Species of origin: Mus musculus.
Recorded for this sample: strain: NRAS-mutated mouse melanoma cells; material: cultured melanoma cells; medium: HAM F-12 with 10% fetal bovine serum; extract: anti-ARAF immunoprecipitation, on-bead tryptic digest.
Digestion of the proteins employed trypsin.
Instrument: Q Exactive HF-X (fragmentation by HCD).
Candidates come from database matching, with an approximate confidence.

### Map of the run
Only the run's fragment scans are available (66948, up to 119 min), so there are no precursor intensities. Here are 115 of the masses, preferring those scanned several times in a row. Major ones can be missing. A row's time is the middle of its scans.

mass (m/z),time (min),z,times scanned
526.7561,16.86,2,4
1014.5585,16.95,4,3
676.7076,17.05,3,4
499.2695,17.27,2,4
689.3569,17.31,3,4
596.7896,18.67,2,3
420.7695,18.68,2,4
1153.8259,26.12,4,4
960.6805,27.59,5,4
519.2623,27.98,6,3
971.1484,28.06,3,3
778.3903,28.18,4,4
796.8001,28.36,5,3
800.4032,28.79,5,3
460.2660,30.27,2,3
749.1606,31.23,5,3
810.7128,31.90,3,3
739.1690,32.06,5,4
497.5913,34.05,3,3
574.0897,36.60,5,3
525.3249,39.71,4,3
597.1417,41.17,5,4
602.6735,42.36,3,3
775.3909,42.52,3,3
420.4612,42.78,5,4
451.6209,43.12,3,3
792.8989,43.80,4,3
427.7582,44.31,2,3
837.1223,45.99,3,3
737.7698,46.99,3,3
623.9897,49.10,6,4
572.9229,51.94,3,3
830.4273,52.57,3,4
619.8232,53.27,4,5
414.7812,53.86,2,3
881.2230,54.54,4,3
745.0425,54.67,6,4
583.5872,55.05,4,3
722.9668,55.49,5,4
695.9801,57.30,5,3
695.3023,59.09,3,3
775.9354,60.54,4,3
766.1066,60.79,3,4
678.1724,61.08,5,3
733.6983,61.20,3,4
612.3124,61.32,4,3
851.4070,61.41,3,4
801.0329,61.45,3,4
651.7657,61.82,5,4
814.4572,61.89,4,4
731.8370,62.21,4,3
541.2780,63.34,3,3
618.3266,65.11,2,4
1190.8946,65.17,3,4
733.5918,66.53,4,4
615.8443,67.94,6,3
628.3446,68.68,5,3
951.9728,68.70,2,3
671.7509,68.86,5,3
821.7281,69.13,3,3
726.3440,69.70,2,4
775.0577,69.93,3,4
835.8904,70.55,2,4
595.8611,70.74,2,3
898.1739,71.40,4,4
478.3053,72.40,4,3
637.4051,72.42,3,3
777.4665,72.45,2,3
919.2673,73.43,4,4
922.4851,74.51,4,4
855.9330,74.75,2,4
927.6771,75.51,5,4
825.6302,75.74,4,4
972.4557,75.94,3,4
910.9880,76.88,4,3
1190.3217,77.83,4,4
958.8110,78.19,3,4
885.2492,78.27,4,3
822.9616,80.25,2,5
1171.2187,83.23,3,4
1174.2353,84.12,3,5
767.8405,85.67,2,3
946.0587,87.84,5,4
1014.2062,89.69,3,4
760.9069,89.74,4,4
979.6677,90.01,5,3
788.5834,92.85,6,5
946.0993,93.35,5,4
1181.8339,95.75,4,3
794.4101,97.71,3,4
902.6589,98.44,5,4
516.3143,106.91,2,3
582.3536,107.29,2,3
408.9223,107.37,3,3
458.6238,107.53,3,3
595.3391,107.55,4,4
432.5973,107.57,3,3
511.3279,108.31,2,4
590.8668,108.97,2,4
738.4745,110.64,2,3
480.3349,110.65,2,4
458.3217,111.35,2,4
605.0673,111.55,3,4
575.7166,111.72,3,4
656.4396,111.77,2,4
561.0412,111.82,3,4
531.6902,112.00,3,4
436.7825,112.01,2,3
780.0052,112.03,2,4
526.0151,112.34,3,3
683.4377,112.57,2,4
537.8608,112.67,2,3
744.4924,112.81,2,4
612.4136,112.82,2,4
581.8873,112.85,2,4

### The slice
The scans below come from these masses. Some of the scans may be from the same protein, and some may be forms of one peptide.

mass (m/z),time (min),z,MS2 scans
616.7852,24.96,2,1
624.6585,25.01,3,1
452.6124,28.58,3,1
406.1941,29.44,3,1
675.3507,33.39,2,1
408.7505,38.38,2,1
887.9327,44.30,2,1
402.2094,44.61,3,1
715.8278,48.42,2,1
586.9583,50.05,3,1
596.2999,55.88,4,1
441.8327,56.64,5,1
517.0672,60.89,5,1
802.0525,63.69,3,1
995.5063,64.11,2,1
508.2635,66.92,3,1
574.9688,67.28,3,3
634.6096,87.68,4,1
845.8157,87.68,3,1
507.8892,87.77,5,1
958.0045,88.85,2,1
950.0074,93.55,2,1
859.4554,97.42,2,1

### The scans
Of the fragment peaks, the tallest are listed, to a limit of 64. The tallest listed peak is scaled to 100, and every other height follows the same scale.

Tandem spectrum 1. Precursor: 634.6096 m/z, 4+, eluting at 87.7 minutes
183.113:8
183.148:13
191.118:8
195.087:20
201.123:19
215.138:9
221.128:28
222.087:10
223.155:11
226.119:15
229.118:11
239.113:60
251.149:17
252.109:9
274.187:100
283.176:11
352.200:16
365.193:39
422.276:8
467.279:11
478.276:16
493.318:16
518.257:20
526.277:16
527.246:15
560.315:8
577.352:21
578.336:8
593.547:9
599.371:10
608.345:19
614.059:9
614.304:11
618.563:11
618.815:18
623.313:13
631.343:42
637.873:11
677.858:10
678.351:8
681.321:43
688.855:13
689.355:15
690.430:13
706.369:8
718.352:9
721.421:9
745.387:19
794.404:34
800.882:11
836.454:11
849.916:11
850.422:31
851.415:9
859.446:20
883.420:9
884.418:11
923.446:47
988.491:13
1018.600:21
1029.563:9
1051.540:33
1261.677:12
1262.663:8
Explained peaks: 274.187 y2; 923.446 y7; 681.321 y5; 631.343 y10++; 365.193 b3; 794.404 y6; 1051.540 y8; 859.446 y14++; 518.257 y4; 201.123 DL-CO internal; 251.149 HI internal; 478.276 b4; 526.277 y8++; 689.355 y11++ M+1; 690.430 b6; 688.855 y11++; 1261.677 y10; 467.279 b8++; 637.873 b11++; 223.155 HI-CO internal; 229.118 DL internal; 252.109 NH internal; 560.315 b5-NH3
Peptide: INHIVLKDLLDPIKELYEDVR [very strong, 99%]

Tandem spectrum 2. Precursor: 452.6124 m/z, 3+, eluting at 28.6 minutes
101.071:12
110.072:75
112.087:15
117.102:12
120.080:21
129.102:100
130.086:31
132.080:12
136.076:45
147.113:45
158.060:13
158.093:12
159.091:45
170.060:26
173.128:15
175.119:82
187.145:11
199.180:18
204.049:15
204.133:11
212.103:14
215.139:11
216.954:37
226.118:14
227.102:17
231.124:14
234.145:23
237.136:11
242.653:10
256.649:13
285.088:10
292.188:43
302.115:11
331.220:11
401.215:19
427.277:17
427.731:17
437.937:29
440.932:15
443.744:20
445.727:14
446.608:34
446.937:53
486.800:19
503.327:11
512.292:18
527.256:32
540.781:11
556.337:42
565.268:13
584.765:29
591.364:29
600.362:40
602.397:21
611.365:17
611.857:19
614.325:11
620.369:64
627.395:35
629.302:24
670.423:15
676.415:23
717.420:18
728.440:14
Explained peaks: 175.119 y1; 620.369 y10-NH3++; 446.937 p-NH3+++; 556.337 y9-NH3++; 627.395 y5-NH3; 446.608 p-H2O+++; 591.364 b10++; 486.800 y8++; 512.292 b4; 611.365 b5; 427.277 y3-NH3; 112.087 Imm-R-NH3; 728.440 y6-NH3; 256.649 b4++; 158.093 y1-NH3; 101.071 Imm-Q; 331.220 y2
Peptide: VQRQVTSLLRR [very strong, 99%]

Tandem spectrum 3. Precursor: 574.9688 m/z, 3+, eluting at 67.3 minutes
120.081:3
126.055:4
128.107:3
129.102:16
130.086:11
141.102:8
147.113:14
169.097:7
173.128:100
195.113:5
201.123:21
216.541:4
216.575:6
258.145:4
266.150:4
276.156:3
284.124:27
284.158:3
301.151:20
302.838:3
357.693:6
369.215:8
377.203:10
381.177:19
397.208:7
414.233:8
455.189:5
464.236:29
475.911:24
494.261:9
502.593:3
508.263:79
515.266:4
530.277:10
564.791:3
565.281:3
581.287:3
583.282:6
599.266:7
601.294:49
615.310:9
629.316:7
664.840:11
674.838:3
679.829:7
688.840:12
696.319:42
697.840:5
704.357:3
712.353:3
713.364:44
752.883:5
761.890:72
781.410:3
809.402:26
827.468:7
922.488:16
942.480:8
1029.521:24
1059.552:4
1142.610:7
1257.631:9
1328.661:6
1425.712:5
Explained peaks: 173.128 a2; 508.263 y14+++; 761.890 y14++; 601.294 y5; 713.364 y13++; 464.236 y4; 284.124 PAD internal; 1029.521 y9; 475.911 y13+++; 201.123 b2; 301.151 y5++; 381.177 PPAD internal; 129.102 y1-H2O; 147.113 y1; 130.086 y1-NH3; 664.840 y12++; 377.203 y3; 1257.631 y11; 494.261 PPADI internal; 942.480 y8; 141.102 PA-CO internal; 414.233 y7++; 629.316 y11++; 397.208 PADI internal; 827.468 y7; 169.097 PA internal; 599.266 PADISD internal; 1142.610 y10; 583.282 y5-H2O; 1328.661 y12; 357.693 y6++; 1425.712 y13; 455.189 HSTE internal; 752.883 y14-H2O++; 195.113 PP internal; 258.145 y2-H2O; 515.266 y9++; 266.150 PPA internal; 781.410 b8; 704.357 y13-H2O++; 276.156 y2; 581.287 b6
Peptide: SLPPADISDIIHSTEK [very strong, 99%]

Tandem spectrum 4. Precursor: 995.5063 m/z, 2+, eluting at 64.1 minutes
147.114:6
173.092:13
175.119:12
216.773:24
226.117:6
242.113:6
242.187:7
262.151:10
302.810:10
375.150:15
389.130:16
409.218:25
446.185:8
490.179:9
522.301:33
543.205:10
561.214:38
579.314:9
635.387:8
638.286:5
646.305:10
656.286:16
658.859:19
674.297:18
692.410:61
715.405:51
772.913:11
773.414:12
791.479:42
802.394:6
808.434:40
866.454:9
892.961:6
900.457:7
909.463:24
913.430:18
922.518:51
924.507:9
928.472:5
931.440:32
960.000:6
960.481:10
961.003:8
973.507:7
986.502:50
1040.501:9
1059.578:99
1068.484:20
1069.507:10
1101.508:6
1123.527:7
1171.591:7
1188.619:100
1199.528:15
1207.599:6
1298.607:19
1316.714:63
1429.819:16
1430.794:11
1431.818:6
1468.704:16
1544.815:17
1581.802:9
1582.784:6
Explained peaks: 1188.619 y10; 1059.578 y9; 1316.714 y11; 692.410 y6; 922.518 y8; 715.405 y12++; 986.502 p-H2O++; 791.479 y7; 808.434 y14++; 561.214 b6; 522.301 y4; 931.440 b9; 409.218 y3; 909.463 y16++; 1068.484 b10; 1298.607 b12; 658.859 y11++; 913.430 b9-H2O; 674.297 b7; 1544.815 y13; 656.286 b7-H2O; 389.130 SDAD internal; 1468.704 b14; 1429.819 y12; 375.150 b4; 1199.528 b11; 173.092 b2; 175.119 y1; 773.414 y13++ M+1; 772.913 y13++; 646.305 a7; 262.151 y2; 543.205 b6-H2O; 1581.802 b15; 1040.501 a10; 446.185 b5; 635.387 y5; 900.457 y16-H2O++; 242.187 LK internal; 1171.591 y10-NH3; 802.394 b8; 960.000 y17++; 242.113 b3-H2O
Peptide: ATSDADLKEHMVGIIFSR [very strong, 99%]

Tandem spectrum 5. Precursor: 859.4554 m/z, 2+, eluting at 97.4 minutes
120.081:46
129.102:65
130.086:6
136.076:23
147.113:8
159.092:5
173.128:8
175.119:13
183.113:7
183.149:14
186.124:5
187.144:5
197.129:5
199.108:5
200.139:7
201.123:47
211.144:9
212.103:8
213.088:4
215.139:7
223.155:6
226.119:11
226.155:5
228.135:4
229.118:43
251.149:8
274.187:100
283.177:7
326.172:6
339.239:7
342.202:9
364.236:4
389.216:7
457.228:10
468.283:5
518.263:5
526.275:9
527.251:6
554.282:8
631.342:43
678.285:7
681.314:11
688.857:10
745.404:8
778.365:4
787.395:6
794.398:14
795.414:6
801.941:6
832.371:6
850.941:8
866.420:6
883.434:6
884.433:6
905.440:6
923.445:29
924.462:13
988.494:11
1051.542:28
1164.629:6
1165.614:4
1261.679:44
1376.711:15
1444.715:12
Against scan 1, the neutral mass is about 817.51 Da lighter. Recurring here: that scan's y5, y6, y7, y8, y8++, y10, y10++ and y11++.
Explained peaks: 274.187 y2; 201.123 a2; 1261.679 y10; 229.118 b2; 631.342 y10++; 923.445 y7; 1051.542 y8; 136.076 Imm-Y; 1376.711 y11; 183.149 PI-CO internal; 794.398 y6; 175.119 y1; 1444.715 b12; 681.314 y5; 457.228 b4; 688.857 y11++; 526.275 y8++; 342.202 b3; 211.144 PI internal; 554.282 b5; 745.404 y12++; 850.941 p-NH3++; 339.239 PIK internal; 389.216 y3; 905.440 y7-H2O; 326.172 LDP internal; 801.941 y13++; 1164.629 y9; 518.263 y4; 468.283 PIKE internal; 213.088 DP internal
Peptide: DLLDPIKELYEDVR [very strong, 99%]

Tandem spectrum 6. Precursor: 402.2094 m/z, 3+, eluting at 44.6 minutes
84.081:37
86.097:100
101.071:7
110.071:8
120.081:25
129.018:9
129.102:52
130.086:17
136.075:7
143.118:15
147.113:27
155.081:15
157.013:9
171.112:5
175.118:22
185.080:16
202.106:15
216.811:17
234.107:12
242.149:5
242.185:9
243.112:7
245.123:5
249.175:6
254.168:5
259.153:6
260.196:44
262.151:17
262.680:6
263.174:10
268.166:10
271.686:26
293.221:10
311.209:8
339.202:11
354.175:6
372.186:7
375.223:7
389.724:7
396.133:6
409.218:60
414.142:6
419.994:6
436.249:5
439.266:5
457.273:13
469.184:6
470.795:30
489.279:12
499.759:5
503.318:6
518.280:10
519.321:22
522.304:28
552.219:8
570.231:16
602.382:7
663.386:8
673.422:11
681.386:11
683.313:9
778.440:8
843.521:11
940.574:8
Against scan 4, the neutral mass is about 785.39 Da lighter. Recurring here: scan 4's y1, y2, y3 and y4. Shifted by that mass: scan 4's b11 to 414.142 (b3 here), b14 to 683.313 (b6 here).
Explained peaks: 86.097 Imm-L/I; 409.218 y3; 522.304 y4; 120.081 Imm-F; 175.118 y1; 262.151 y2; 570.231 b5; 683.313 b6; 552.219 b5-H2O; 110.071 Imm-H; 414.142 b3; 396.133 b3-H2O; 245.123 y2-NH3
Peptide: EHM[Oxidation]VGIIFSR [very strong, 99%]
Probable co-eluting peptide: LKQSLPPGLAVKDLK (4+), giving 147.113 y1; 242.185 b2; 260.196 y2; 375.223 y3; 457.273 b4; 503.318 y4; 602.382 y5; 673.422 y6; 940.574 y9

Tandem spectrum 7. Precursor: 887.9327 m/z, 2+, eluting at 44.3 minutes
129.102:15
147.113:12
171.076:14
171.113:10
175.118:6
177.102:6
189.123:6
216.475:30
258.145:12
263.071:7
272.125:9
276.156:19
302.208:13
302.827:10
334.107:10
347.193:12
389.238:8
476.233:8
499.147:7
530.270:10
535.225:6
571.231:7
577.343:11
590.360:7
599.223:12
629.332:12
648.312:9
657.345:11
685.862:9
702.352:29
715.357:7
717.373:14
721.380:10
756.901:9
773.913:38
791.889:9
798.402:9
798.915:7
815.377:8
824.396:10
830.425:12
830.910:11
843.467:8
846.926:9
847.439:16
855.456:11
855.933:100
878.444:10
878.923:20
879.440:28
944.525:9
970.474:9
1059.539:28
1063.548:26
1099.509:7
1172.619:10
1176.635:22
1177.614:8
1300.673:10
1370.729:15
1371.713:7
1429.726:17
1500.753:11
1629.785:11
Explained peaks: 855.933 p-CH4SO++; 1063.548 y9; 1176.635 y10; 878.923 p-H2O++; 1370.729 y12; 129.102 y1-H2O; 599.223 b6; 147.113 y1; 830.425 y15++; 657.345 y11++; 721.380 y13++; 334.107 b3; 756.901 y14++; 685.862 y12++; 648.312 b7-CH4SO; 263.071 b2; 571.231 a6; 590.360 y5; 535.225 b6-CH4SO
Peptide: DM[Oxidation]AAGHLSEAWSRVTK [very strong, 99%]
Probable co-eluting peptide: RSTQGVTLTDLQEAEK (2+), giving 276.156 y2; 347.193 y3; 476.233 y4; 530.270 b5; 629.332 b6; 717.373 y6; 843.467 b8; 1059.539 b10; 1172.619 b11; 1429.726 b13

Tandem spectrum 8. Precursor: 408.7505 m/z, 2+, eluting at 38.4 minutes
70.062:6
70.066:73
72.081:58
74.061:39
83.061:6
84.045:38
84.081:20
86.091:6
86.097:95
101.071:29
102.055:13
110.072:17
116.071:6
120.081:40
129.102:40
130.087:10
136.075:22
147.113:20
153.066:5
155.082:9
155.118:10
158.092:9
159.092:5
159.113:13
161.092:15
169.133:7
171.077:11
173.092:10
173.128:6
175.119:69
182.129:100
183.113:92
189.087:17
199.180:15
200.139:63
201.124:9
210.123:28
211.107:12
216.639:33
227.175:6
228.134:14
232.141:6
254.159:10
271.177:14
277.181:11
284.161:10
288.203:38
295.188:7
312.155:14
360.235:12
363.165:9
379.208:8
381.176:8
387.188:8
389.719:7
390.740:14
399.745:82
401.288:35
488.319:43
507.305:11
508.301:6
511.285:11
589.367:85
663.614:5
Explained peaks: 86.097 Imm-L/I; 183.113 VT-H2O internal; 589.367 y5; 399.745 p-H2O++; 175.119 y1; 200.139 a2; 72.081 Imm-V; 488.319 y4; 74.061 Imm-T; 84.045 Imm-Q-NH3; 288.203 y2; 401.288 y3; 101.071 a1; 210.123 b2-H2O; 189.087 TS internal; 199.180 LL-CO internal; 161.092 TS-CO internal; 312.155 b3-NH3; 228.134 b2; 271.177 y2-NH3; 211.107 b2-NH3; 511.285 b5-H2O; 171.077 TS-H2O internal; 201.124 VT internal; 158.092 y1-NH3; 295.188 y5++; 227.175 LL internal; 173.128 VT-CO internal
Peptide: QVTSLLR [strong, 95%]

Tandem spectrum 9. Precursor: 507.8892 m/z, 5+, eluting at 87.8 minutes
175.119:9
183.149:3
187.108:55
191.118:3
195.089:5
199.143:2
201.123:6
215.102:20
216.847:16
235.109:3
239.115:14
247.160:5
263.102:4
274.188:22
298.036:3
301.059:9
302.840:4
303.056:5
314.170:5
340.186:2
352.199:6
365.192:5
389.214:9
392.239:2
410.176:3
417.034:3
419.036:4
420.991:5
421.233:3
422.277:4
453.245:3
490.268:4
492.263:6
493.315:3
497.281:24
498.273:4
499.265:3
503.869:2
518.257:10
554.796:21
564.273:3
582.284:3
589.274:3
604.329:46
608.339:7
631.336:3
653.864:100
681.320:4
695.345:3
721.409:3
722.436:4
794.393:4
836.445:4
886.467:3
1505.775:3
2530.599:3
The same neutral mass as scan 1, at another charge and at about the same time. Recurring here: that scan's b3, y2, y4, y5, y6 and y10++.
Explained peaks: 274.188 y2; 518.257 y4; 389.214 y3; 175.119 y1; 365.192 b3; 681.320 y5; 794.393 y6; 631.336 y10++; 421.233 y10+++
Peptide: INHIVLKDLLDPIKELYEDVR [strong, 90%]

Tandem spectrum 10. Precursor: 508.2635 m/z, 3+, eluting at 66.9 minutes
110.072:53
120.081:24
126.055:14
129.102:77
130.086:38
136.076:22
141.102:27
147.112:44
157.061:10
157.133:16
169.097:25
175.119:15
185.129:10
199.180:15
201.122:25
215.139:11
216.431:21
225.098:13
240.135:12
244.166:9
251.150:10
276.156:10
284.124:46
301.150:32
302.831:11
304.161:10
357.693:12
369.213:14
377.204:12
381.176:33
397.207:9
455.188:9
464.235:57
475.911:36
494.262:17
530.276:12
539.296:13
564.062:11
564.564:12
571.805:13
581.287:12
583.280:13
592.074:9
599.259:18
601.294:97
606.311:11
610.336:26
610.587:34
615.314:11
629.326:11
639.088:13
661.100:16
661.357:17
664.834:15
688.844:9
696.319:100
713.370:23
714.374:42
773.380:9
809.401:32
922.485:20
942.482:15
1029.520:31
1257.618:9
Relative to scan 3, the neutral mass is about 200.12 Da lighter. The peaks in common include that scan's y6++, y8, y9, y11, y11++, y12++, y13++ and y13+++. Moved by the same mass: scan 3's b6 to 381.176 (b4 here), b8 to 581.287 (b6 here).
Explained peaks: 696.319 b7; 601.294 y5; 129.102 y1-H2O; 464.235 y4; 110.072 Imm-H; 284.124 PAD internal; 147.112 y1; 714.374 y6; 130.086 y1-NH3; 475.911 y13+++; 381.176 b4; 809.401 b8; 301.150 y5++; 1029.520 y9; 141.102 PA-CO internal; 169.097 PA internal; 201.122 IS internal; 713.370 y13++; 922.485 b9; 494.262 b5; 664.834 y12++; 942.482 y8; 571.805 y10++; 583.280 y5-H2O; 225.098 HS internal; 377.204 y3; 530.276 b10++; 581.287 b6; 357.693 y6++; 629.326 y11++; 615.314 b12-H2O++; 251.150 IH internal; 276.156 y2; 397.207 PADI internal; 455.188 HSTE internal; 1257.618 y11; 688.844 b13++
Peptide: PPADISDIIHSTEK [very strong, 99%]

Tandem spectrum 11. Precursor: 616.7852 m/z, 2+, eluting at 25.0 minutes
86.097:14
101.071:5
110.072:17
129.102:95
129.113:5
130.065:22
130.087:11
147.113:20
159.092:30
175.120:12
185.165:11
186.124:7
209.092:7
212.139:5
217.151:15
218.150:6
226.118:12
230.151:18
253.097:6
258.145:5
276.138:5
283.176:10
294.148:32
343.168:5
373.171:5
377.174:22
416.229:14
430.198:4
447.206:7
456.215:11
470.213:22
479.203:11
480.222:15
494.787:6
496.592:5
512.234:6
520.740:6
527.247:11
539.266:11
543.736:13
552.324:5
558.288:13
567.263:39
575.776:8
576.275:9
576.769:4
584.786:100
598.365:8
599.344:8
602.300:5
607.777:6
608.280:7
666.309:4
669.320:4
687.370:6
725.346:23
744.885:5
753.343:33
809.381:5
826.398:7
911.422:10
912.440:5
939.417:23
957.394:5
Explained peaks: 584.786 p-CH4SO++; 129.102 y1-H2O; 567.263 b5; 753.343 b6; 294.148 y2; 159.092 Imm-W; 725.346 a6; 939.417 b7; 377.174 b6++; 470.213 b7++; 147.113 y1; 230.151 y2-CH4SO; 110.072 Imm-H; 480.222 y3; 416.229 y3-CH4SO; 543.736 b8++; 539.266 a5; 130.087 y1-NH3; 911.422 a7; 826.398 y6-CH4SO; 608.280 p-NH3++; 607.777 p-H2O++; 276.138 y2-H2O; 343.168 b3; 129.113 a1; 666.309 y4; 430.198 b4
Peptide: RGESHWWM[Oxidation]K [very strong, 99%]

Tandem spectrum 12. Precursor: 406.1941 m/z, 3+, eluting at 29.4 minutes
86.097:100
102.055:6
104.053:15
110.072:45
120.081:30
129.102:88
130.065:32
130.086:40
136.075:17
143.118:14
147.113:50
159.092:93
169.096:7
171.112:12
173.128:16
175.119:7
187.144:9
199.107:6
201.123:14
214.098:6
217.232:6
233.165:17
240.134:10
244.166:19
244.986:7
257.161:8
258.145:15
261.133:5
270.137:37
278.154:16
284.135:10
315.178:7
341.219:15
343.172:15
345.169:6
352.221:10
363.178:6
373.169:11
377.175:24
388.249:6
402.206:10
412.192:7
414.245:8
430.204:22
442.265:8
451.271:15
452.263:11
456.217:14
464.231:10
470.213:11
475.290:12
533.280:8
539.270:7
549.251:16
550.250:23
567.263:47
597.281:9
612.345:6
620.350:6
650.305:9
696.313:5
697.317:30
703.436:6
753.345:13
Relative to scan 11, this peptide measures about 16.00 Da lighter. Recurring here: that scan's b3, b4, b5, b6, b6++, b7++ and y1. Moved by the same mass: that scan's y2 to 278.154, y3 to 464.231, y4 to 650.305.
Explained peaks: 159.092 Imm-W; 129.102 y1-H2O; 147.113 y1; 567.263 b5; 110.072 Imm-H; 130.086 y1-NH3; 377.175 b6++; 430.204 b4; 278.154 y2; 549.251 b5-H2O; 104.053 Imm-M; 343.172 b3; 753.345 b6; 470.213 b7++; 284.135 b5++; 402.206 a4; 464.231 y3; 650.305 y4; 539.270 a5; 412.192 b4-H2O; 315.178 a3; 102.055 Imm-E
Peptide: RGESHWWMK [very strong, 99%]

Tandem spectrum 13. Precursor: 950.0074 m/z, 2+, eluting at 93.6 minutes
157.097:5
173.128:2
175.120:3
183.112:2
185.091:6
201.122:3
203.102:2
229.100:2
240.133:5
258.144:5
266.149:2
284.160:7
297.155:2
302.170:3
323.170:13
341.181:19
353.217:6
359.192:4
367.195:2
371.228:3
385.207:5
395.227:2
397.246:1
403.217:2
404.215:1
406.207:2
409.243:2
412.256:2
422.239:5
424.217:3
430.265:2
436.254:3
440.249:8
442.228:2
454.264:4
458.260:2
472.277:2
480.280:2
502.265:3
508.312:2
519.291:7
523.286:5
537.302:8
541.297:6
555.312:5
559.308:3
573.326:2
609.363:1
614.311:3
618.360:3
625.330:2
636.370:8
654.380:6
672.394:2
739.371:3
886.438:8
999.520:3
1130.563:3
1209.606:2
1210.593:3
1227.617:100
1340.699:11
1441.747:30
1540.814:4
Explained peaks: 1227.617 y10; 1441.747 y12; 341.181 b4-H2O; 1340.699 y11; 440.249 b5-H2O; 886.438 y7; 284.160 VTT-H2O internal; 185.091 TT-H2O internal; 654.380 b7-H2O; 541.297 b6-H2O; 258.144 b3; 240.133 b3-H2O; 157.097 b2; 359.192 b4; 1540.814 y13; 999.520 y8; 1210.593 y10-NH3; 201.122 VT internal; 559.308 b6; 302.170 VTT internal; 739.371 y6; 614.311 y10++; 1130.563 y9; 175.120 y1; 203.102 TT internal; 458.260 b5; 430.265 a5; 183.112 VT-H2O internal; 625.330 y5; 173.128 VT-CO internal; 672.394 b7; 403.217 TTVT internal; 1209.606 y10-H2O; 229.100 PM internal
Peptide: GVTTVTLPMIFNSSYLR [very strong, 99%]

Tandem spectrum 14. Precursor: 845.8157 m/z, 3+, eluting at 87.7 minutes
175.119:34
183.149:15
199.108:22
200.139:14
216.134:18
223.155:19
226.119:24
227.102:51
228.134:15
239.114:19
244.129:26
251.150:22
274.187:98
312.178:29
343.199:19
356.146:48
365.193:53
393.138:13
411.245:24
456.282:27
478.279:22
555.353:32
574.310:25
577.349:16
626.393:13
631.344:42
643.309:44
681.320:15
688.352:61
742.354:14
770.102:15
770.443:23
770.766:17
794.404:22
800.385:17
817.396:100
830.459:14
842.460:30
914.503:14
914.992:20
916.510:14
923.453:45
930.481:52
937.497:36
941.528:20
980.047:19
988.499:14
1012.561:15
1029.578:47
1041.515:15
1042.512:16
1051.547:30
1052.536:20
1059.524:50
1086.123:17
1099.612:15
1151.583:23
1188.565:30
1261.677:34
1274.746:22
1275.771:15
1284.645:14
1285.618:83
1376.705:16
The same neutral mass as scan 9, at another charge and at about the same time. Recurring here: that scan's b3, y1, y2, y5, y6 and y10++.
Explained peaks: 274.187 y2; 365.193 b3; 1029.578 y17++; 923.453 y7; 631.344 y10++; 175.119 y1; 1261.677 y10; 1051.547 y8; 574.310 y9-NH3++; 770.443 y19+++ M+1; 1274.746 b11; 794.404 y6; 478.279 b4; 914.992 y15-NH3++; 980.047 y16++; 1086.123 y18++; 1376.705 y11; 577.349 b5; 681.320 y5; 770.102 y19+++; 228.134 b2; 200.139 a2; 914.503 y15-H2O++
Peptide: INHIVLKDLLDPIKELYEDVR [strong, 90%]
Probable co-eluting peptide: KDVLVATDVASKGLDFPAIQHVINYDMPEEIENYVHR (5+), giving 244.129 b2; 312.178 y2; 343.199 b3; 411.245 y3; 456.282 b4; 555.353 b5; 688.352 y5; 817.396 y6; 842.460 b8; 930.481 y7; 941.528 b9; 1012.561 b10; 1059.524 y8; 1188.565 y9; 1285.618 y10

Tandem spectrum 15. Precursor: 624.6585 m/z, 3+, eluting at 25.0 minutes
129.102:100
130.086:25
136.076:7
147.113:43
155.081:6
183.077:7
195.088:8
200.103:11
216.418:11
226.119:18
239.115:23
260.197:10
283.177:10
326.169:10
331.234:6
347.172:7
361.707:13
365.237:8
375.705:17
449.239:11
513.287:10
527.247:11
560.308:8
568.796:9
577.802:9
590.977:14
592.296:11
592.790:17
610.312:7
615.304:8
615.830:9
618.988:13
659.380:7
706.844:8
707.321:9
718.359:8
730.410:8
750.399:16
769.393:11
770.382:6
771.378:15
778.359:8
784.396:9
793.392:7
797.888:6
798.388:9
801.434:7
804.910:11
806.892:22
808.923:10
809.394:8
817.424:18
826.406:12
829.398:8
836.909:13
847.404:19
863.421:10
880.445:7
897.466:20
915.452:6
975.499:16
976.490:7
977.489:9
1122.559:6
Explained peaks: 129.102 y1-H2O; 147.113 y1; 130.086 y1-NH3; 239.115 b2; 806.892 b13++; 897.466 b7; 847.404 y7; 817.424 y13++; 375.705 b6++; 975.499 y8; 750.399 b6; 771.378 b12++; 590.977 y14+++; 618.988 p-NH3+++; 449.239 b7++; 326.169 b5++; 260.197 y2; 863.421 b14++; 808.923 y13-NH3++; 513.287 b8++; 568.796 b9-H2O++; 577.802 b9++; 798.388 b13-NH3++; 706.844 b11++; 718.359 y6; 829.398 y7-H2O; 880.445 b7-NH3; 331.234 y3; 797.888 b13-H2O++; 1122.559 y9
Peptide: THQRQVFKEEEEAIK [very strong, 99%]

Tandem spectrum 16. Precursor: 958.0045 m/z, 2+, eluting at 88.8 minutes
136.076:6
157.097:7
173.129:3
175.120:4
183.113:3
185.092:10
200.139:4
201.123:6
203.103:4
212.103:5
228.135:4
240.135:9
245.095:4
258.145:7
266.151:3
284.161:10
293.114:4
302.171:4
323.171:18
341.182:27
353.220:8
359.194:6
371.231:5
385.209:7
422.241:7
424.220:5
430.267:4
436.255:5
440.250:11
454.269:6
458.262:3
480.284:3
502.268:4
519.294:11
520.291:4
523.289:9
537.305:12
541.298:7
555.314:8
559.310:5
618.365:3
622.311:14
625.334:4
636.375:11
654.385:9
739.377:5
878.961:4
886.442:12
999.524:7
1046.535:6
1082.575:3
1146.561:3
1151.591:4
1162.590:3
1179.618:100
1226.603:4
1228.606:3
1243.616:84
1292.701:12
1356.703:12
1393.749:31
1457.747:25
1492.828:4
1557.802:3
Against scan 13, the neutral mass is about 15.99 Da heavier. The peaks in common include that scan's b4, b5, b6, y1, y5, y6, y7 and y8. Shifted by that mass, divided by the ion's charge: scan 13's y9 to 1146.561, y10 to 1243.616, y10++ to 622.311, y11 to 1356.703, y12 to 1457.747.
Explained peaks: 1179.618 y10-CH4SO; 1243.616 y10; 1393.749 y12-CH4SO; 341.182 b4-H2O; 1457.747 y12; 622.311 y10++; 1292.701 y11-CH4SO; 1356.703 y11; 886.442 y7; 440.250 b5-H2O; 284.161 VTT-H2O internal; 185.092 TT-H2O internal; 654.385 b7-H2O; 240.135 b3-H2O; 999.524 y8; 541.298 b6-H2O; 157.097 b2; 258.145 b3; 201.123 VT internal; 359.194 b4; 136.076 Imm-Y; 739.377 y6; 559.310 b6; 245.095 PM[Oxidation] internal; 302.171 VTT internal; 520.291 y4-H2O; 175.120 y1; 1226.603 y10-NH3; 430.267 a5; 203.103 TT internal; 1492.828 y13-CH4SO; 625.334 y5; 173.129 VT-CO internal; 1146.561 y9; 183.113 VT-H2O internal; 458.262 b5
Peptide: GVTTVTLPM[Oxidation]IFNSSYLR [very strong, 99%]

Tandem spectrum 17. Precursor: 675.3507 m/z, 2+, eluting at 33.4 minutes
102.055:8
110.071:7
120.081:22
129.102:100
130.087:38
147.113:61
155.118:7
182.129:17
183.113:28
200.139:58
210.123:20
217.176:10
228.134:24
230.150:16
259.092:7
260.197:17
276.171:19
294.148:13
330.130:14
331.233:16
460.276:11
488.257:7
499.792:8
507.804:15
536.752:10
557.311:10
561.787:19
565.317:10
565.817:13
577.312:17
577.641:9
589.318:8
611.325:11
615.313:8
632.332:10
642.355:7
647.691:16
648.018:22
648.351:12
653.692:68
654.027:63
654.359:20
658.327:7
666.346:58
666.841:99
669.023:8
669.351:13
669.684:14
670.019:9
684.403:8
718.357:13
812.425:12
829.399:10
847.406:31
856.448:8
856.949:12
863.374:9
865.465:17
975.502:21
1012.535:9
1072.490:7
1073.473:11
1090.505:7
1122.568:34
Compared with scan 15, this peptide measures about 522.27 Da lighter. Shared peaks include that scan's y1, y2, y3, y6, y7, y8 and y9. Moved by the same mass: that scan's b6 to 228.134 (b2 here).
Explained peaks: 129.102 y1-H2O; 666.841 p-NH3++; 147.113 y1; 666.346 p-H2O++; 200.139 a2; 130.087 y1-NH3; 1122.568 y9; 847.406 y7; 228.134 b2; 120.081 Imm-F; 975.502 y8; 210.123 b2-H2O; 561.787 y9++; 276.171 FK internal; 260.197 y2; 331.233 y3; 330.130 EEA internal; 718.357 y6; 1073.473 b9-NH3; 460.276 y4; 611.325 y10++; 829.399 y7-H2O; 536.752 b9-H2O++; 615.313 b5-NH3; 102.055 Imm-E; 589.318 y5; 259.092 EE internal; 1072.490 b9-H2O; 488.257 y8++; 1090.505 b9
Peptide: QVFKEEEEAIK [very strong, 99%]

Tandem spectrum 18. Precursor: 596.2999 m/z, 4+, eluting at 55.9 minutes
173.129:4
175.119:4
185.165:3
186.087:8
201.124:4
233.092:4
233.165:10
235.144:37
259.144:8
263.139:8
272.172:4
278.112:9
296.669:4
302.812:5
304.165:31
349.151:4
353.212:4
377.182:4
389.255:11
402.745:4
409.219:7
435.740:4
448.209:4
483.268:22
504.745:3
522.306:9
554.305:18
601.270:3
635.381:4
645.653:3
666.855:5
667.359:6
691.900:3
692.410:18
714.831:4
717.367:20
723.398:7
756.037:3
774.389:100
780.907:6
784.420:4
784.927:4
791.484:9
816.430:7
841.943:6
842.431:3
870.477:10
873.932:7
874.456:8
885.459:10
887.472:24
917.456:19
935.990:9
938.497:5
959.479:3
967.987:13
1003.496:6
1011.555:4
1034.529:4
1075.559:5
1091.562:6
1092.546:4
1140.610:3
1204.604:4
Against scan 6, this peptide measures about 1177.56 Da heavier. Recurring here: that scan's y1, y3 and y4.
Explained peaks: 235.144 a2; 917.456 y16++; 692.410 y6; 967.987 y17++; 885.459 y16-CH4SO++; 791.484 y7; 522.306 y4; 263.139 b2; 816.430 y14++; 409.219 y3; 873.932 y15++; 723.398 y12++; 841.943 y15-CH4SO++; 667.359 y11++ M+1; 1003.496 y18++; 780.907 y13++; 1075.559 y9; 938.497 y8; 666.855 y11++; 175.119 y1; 635.381 y5; 377.182 b3; 1204.604 y10; 349.151 YNA internal; 959.479 y17-NH3++; 1140.610 y10-CH4SO; 645.653 y17+++
Peptide: VYNATSDADLKEHM[Oxidation]VGIIFSR [very strong, 99%]
Probable co-eluting peptide: VGFIGYAPNPR (2+), giving 272.172 y2; 304.165 b3; 483.268 y4; 554.305 y5; 717.367 y6; 774.389 y7; 887.472 y8; 1091.562 y10

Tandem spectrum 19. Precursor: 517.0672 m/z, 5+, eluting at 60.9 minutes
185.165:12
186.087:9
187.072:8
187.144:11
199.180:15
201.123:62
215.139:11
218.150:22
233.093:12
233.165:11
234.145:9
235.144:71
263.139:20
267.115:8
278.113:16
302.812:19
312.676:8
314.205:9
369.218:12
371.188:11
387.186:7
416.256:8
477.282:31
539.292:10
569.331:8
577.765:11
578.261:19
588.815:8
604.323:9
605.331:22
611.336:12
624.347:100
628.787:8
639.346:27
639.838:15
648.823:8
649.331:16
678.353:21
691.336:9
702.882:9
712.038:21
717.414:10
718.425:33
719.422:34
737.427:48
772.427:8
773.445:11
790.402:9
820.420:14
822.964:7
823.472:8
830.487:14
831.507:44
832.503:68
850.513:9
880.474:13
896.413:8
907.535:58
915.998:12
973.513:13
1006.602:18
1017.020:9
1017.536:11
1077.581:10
Against scan 18, this peptide measures about 199.13 Da heavier. The peaks in common include scan 18's b2. Moved by the same mass, divided by the ion's charge: that scan's y12++ to 822.964 (y14++ here), y13++ to 880.474 (y15++ here), y14++ to 915.998 (y16++ here), y15++ to 973.513 (y17++ here), y16++ to 1017.020 (y18++ here).
Explained peaks: 624.347 y5; 235.144 a2; 832.503 y7-H2O; 907.535 y8; 737.427 y6; 719.422 y6-H2O; 477.282 y4; 712.038 y19+++; 678.353 y18+++; 263.139 b2; 1006.602 y9; 278.113 YN internal; 973.513 y17++; 880.474 y15++; 369.218 y6++; 915.998 y16++; 234.145 y2; 1017.020 y18++; 186.087 NA internal; 850.513 y7; 312.676 y5++; 823.472 y14++ M+1; 187.072 DA internal; 569.331 y10++; 822.964 y14++
Peptide: VYNATSDADLKEHMVGIIFSRSK [very strong, 99%]

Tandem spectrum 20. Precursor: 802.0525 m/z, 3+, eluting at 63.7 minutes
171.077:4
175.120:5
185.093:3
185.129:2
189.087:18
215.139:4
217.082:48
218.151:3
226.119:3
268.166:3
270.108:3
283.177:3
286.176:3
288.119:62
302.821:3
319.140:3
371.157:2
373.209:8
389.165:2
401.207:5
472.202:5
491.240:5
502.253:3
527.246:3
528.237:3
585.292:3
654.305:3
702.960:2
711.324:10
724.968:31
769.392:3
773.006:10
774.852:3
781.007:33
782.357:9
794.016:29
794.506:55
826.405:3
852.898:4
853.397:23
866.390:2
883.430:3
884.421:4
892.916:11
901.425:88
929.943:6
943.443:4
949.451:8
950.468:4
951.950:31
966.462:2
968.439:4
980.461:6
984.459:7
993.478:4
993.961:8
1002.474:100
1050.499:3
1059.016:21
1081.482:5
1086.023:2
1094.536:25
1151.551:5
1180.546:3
Explained peaks: 1002.474 y18++; 901.425 y16++; 288.119 b3; 217.082 b2; 951.950 y17++; 1094.536 y20++; 853.397 y8; 1059.016 y19++; 189.087 a2; 892.916 y16-NH3++; 711.324 y6; 782.357 y7; 373.209 a4; 993.961 y18-NH3++; 984.459 b19-NH3++; 401.207 b4; 175.120 y1; 491.240 y4; 993.478 y18-H2O++; 943.443 y17-NH3++; 852.898 y15++; 215.139 IT internal; 502.253 b5; 1050.499 y19-NH3++; 654.305 y5; 774.852 y13++; 270.108 b3-H2O; 585.292 b6-H2O; 286.176 AIT internal; 319.140 y5-NH3++; 268.166 AIT-H2O internal; 1086.023 y20-NH3++; 185.129 AI internal
Peptide: SEAITTPGVRFYNDAAGYAMNR [very strong, 99%]

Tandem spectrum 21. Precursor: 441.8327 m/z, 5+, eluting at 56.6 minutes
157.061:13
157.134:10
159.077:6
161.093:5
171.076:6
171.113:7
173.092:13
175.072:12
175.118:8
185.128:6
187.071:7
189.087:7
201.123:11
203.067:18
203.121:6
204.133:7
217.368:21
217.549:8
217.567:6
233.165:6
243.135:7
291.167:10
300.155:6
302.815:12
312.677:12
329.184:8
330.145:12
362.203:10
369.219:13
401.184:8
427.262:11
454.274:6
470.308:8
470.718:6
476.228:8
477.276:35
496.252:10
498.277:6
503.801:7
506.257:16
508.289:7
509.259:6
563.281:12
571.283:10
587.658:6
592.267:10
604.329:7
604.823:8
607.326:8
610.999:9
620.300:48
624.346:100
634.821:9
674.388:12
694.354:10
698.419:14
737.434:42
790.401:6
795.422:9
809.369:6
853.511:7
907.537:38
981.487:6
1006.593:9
Compared with scan 4, this peptide measures about 215.13 Da heavier. Shared peaks include scan 4's b2. Moved by the same mass: that scan's y2 to 477.276 (y4 here), y3 to 624.346 (y5 here), y4 to 737.434 (y6 here), y6 to 907.537 (y8 here), y7 to 1006.593 (y9 here).
Explained peaks: 624.346 y5; 737.434 y6; 907.537 y8; 477.276 y4; 369.219 y6++; 173.092 b2; 312.677 y5++; 1006.593 y9; 610.999 y16+++; 607.326 y5-NH3; 508.289 LKEH internal; 503.801 y9++; 300.155 ADL internal; 454.274 y8++
Peptide: ATSDADLKEHMVGIIFSRSK [strong, 90%]

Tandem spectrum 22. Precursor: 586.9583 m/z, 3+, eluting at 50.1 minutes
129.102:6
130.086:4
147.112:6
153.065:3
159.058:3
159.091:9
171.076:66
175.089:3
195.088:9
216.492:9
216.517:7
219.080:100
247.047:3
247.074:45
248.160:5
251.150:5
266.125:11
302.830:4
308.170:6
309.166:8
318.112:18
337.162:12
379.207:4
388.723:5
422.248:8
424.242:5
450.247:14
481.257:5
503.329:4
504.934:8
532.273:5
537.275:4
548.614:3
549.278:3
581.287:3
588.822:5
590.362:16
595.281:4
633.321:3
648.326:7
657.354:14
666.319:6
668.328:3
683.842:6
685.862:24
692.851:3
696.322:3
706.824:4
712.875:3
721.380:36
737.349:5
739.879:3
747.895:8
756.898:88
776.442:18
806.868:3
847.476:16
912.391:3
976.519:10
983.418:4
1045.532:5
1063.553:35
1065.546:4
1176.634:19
Compared with scan 7, the neutral mass is about 16.00 Da lighter. Shared peaks include scan 7's y1, y5, y9, y10, y11++, y12++, y13++ and y14++. Moved by the same mass: scan 7's b2 to 247.074, b3 to 318.112.
Explained peaks: 219.080 a2; 756.898 y14++; 247.074 b2; 721.380 y13++; 1063.553 y9; 685.862 y12++; 1176.634 y10; 776.442 y6; 318.112 b3; 847.476 y7; 590.362 y5; 657.354 y11++; 337.162 AAGH internal; 266.125 AGH internal; 976.519 y8; 195.088 GH internal; 159.091 Imm-W; 747.895 y14-H2O++; 504.934 y14+++; 308.170 GHL internal; 147.112 y1; 129.102 y1-H2O; 588.822 y10++; 388.723 y6++; 481.257 y13+++; 424.242 y7++; 251.150 HL internal; 1045.532 y9-H2O; 248.160 y2; 130.086 y1-NH3; 503.329 y4; 379.207 AGHL internal; 706.824 b13++; 983.418 b10; 581.287 p-NH3+++; 548.614 y15+++; 912.391 b9
Peptide: DMAAGHLSEAWSRVTK [very strong, 99%]

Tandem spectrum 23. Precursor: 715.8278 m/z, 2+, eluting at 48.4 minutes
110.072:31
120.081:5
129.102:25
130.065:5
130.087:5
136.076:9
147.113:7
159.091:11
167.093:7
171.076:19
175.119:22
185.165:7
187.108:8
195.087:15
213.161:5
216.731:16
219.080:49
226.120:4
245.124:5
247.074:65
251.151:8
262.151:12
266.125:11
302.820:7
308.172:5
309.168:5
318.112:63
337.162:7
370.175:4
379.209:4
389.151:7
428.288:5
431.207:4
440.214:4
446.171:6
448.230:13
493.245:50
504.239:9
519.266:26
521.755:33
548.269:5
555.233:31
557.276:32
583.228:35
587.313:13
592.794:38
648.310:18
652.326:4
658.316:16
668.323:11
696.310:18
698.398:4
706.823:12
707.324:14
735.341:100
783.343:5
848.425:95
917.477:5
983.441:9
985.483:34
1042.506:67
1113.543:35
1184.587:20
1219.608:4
Relative to scan 22, the neutral mass is about 328.21 Da lighter. The peaks in common include scan 22's b2 and b3. Shifted by that mass: scan 22's y4 to 175.119 (y1 here), y5 to 262.151 (y2 here), y6 to 448.230 (y3 here), y7 to 519.266 (y4 here), y8 to 648.310 (y5 here).
Explained peaks: 735.341 y6; 848.425 y7; 1042.506 y9; 247.074 b2; 318.112 b3; 493.245 y8++; 219.080 a2; 592.794 y11++; 1113.543 y10; 583.228 b6; 985.483 y8; 521.755 y9++; 557.276 y10++; 110.072 Imm-H; 555.233 a6; 519.266 y4; 175.119 y1; 1184.587 y11; 648.310 y5; 696.310 b7; 658.316 y12++; 195.087 GH internal; 707.324 p-H2O++ M+1; 448.230 y3; 706.823 p-H2O++; 262.151 y2; 266.125 AGH internal; 668.323 a7; 159.091 Imm-W; 251.151 HL internal; 167.093 GH-CO internal; 337.162 AAGH internal; 389.151 b4; 446.171 b5; 308.172 GHL internal; 245.124 y2-NH3; 783.343 b8; 548.269 y10-H2O++; 431.207 y3-NH3; 379.209 AGHL internal
Peptide: DMAAGHLSEAWSR [very strong, 99%]

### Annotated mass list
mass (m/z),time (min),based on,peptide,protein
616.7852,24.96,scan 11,RGESHWWM[Oxidation]K,Mycbp2
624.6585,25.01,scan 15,THQRQVFKEEEEAIK,Mycbp2
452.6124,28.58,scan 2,VQRQVTSLLRR,Mycbp2
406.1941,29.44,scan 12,RGESHWWMK,Mycbp2
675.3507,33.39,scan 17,QVFKEEEEAIK,Mycbp2
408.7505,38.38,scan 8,QVTSLLR,Mycbp2
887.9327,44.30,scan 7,DM[Oxidation]AAGHLSEAWSRVTK,Mycbp2
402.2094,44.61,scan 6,EHM[Oxidation]VGIIFSR,Mycbp2
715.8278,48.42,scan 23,DMAAGHLSEAWSR,Mycbp2
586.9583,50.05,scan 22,DMAAGHLSEAWSRVTK,Mycbp2
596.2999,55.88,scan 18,VYNATSDADLKEHM[Oxidation]VGIIFSR,Mycbp2
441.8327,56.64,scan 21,ATSDADLKEHMVGIIFSRSK,Mycbp2
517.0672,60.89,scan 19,VYNATSDADLKEHMVGIIFSRSK,Mycbp2
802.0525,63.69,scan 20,SEAITTPGVRFYNDAAGYAMNR,Mycbp2
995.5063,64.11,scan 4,ATSDADLKEHMVGIIFSR,Mycbp2
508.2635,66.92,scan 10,PPADISDIIHSTEK,Mycbp2
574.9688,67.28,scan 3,SLPPADISDIIHSTEK,Mycbp2
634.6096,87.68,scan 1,INHIVLKDLLDPIKELYEDVR,Mycbp2
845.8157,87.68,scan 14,INHIVLKDLLDPIKELYEDVR,Mycbp2
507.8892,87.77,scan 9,INHIVLKDLLDPIKELYEDVR,Mycbp2
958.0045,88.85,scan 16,GVTTVTLPM[Oxidation]IFNSSYLR,Mycbp2
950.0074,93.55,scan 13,GVTTVTLPMIFNSSYLR,Mycbp2
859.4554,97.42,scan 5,DLLDPIKELYEDVR,Mycbp2

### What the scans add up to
- Scans 1, 2, 3, 4, 5, 6, 7, 8, 9, 10, 11, 12, 13, 14, 15, 16, 17, 18, 19, 20, 21, 22 and 23: 18 peptides of E3 ubiquitin-protein ligase MYCBP2 (Mycbp2, Q7TPH6). These scans cover residues 4010-4032, 4125-4135, 4153-4168, 4210-4235, 4252-4267, 4368-4382, 4553-4573 and 4588-4609 of its 4749 residues.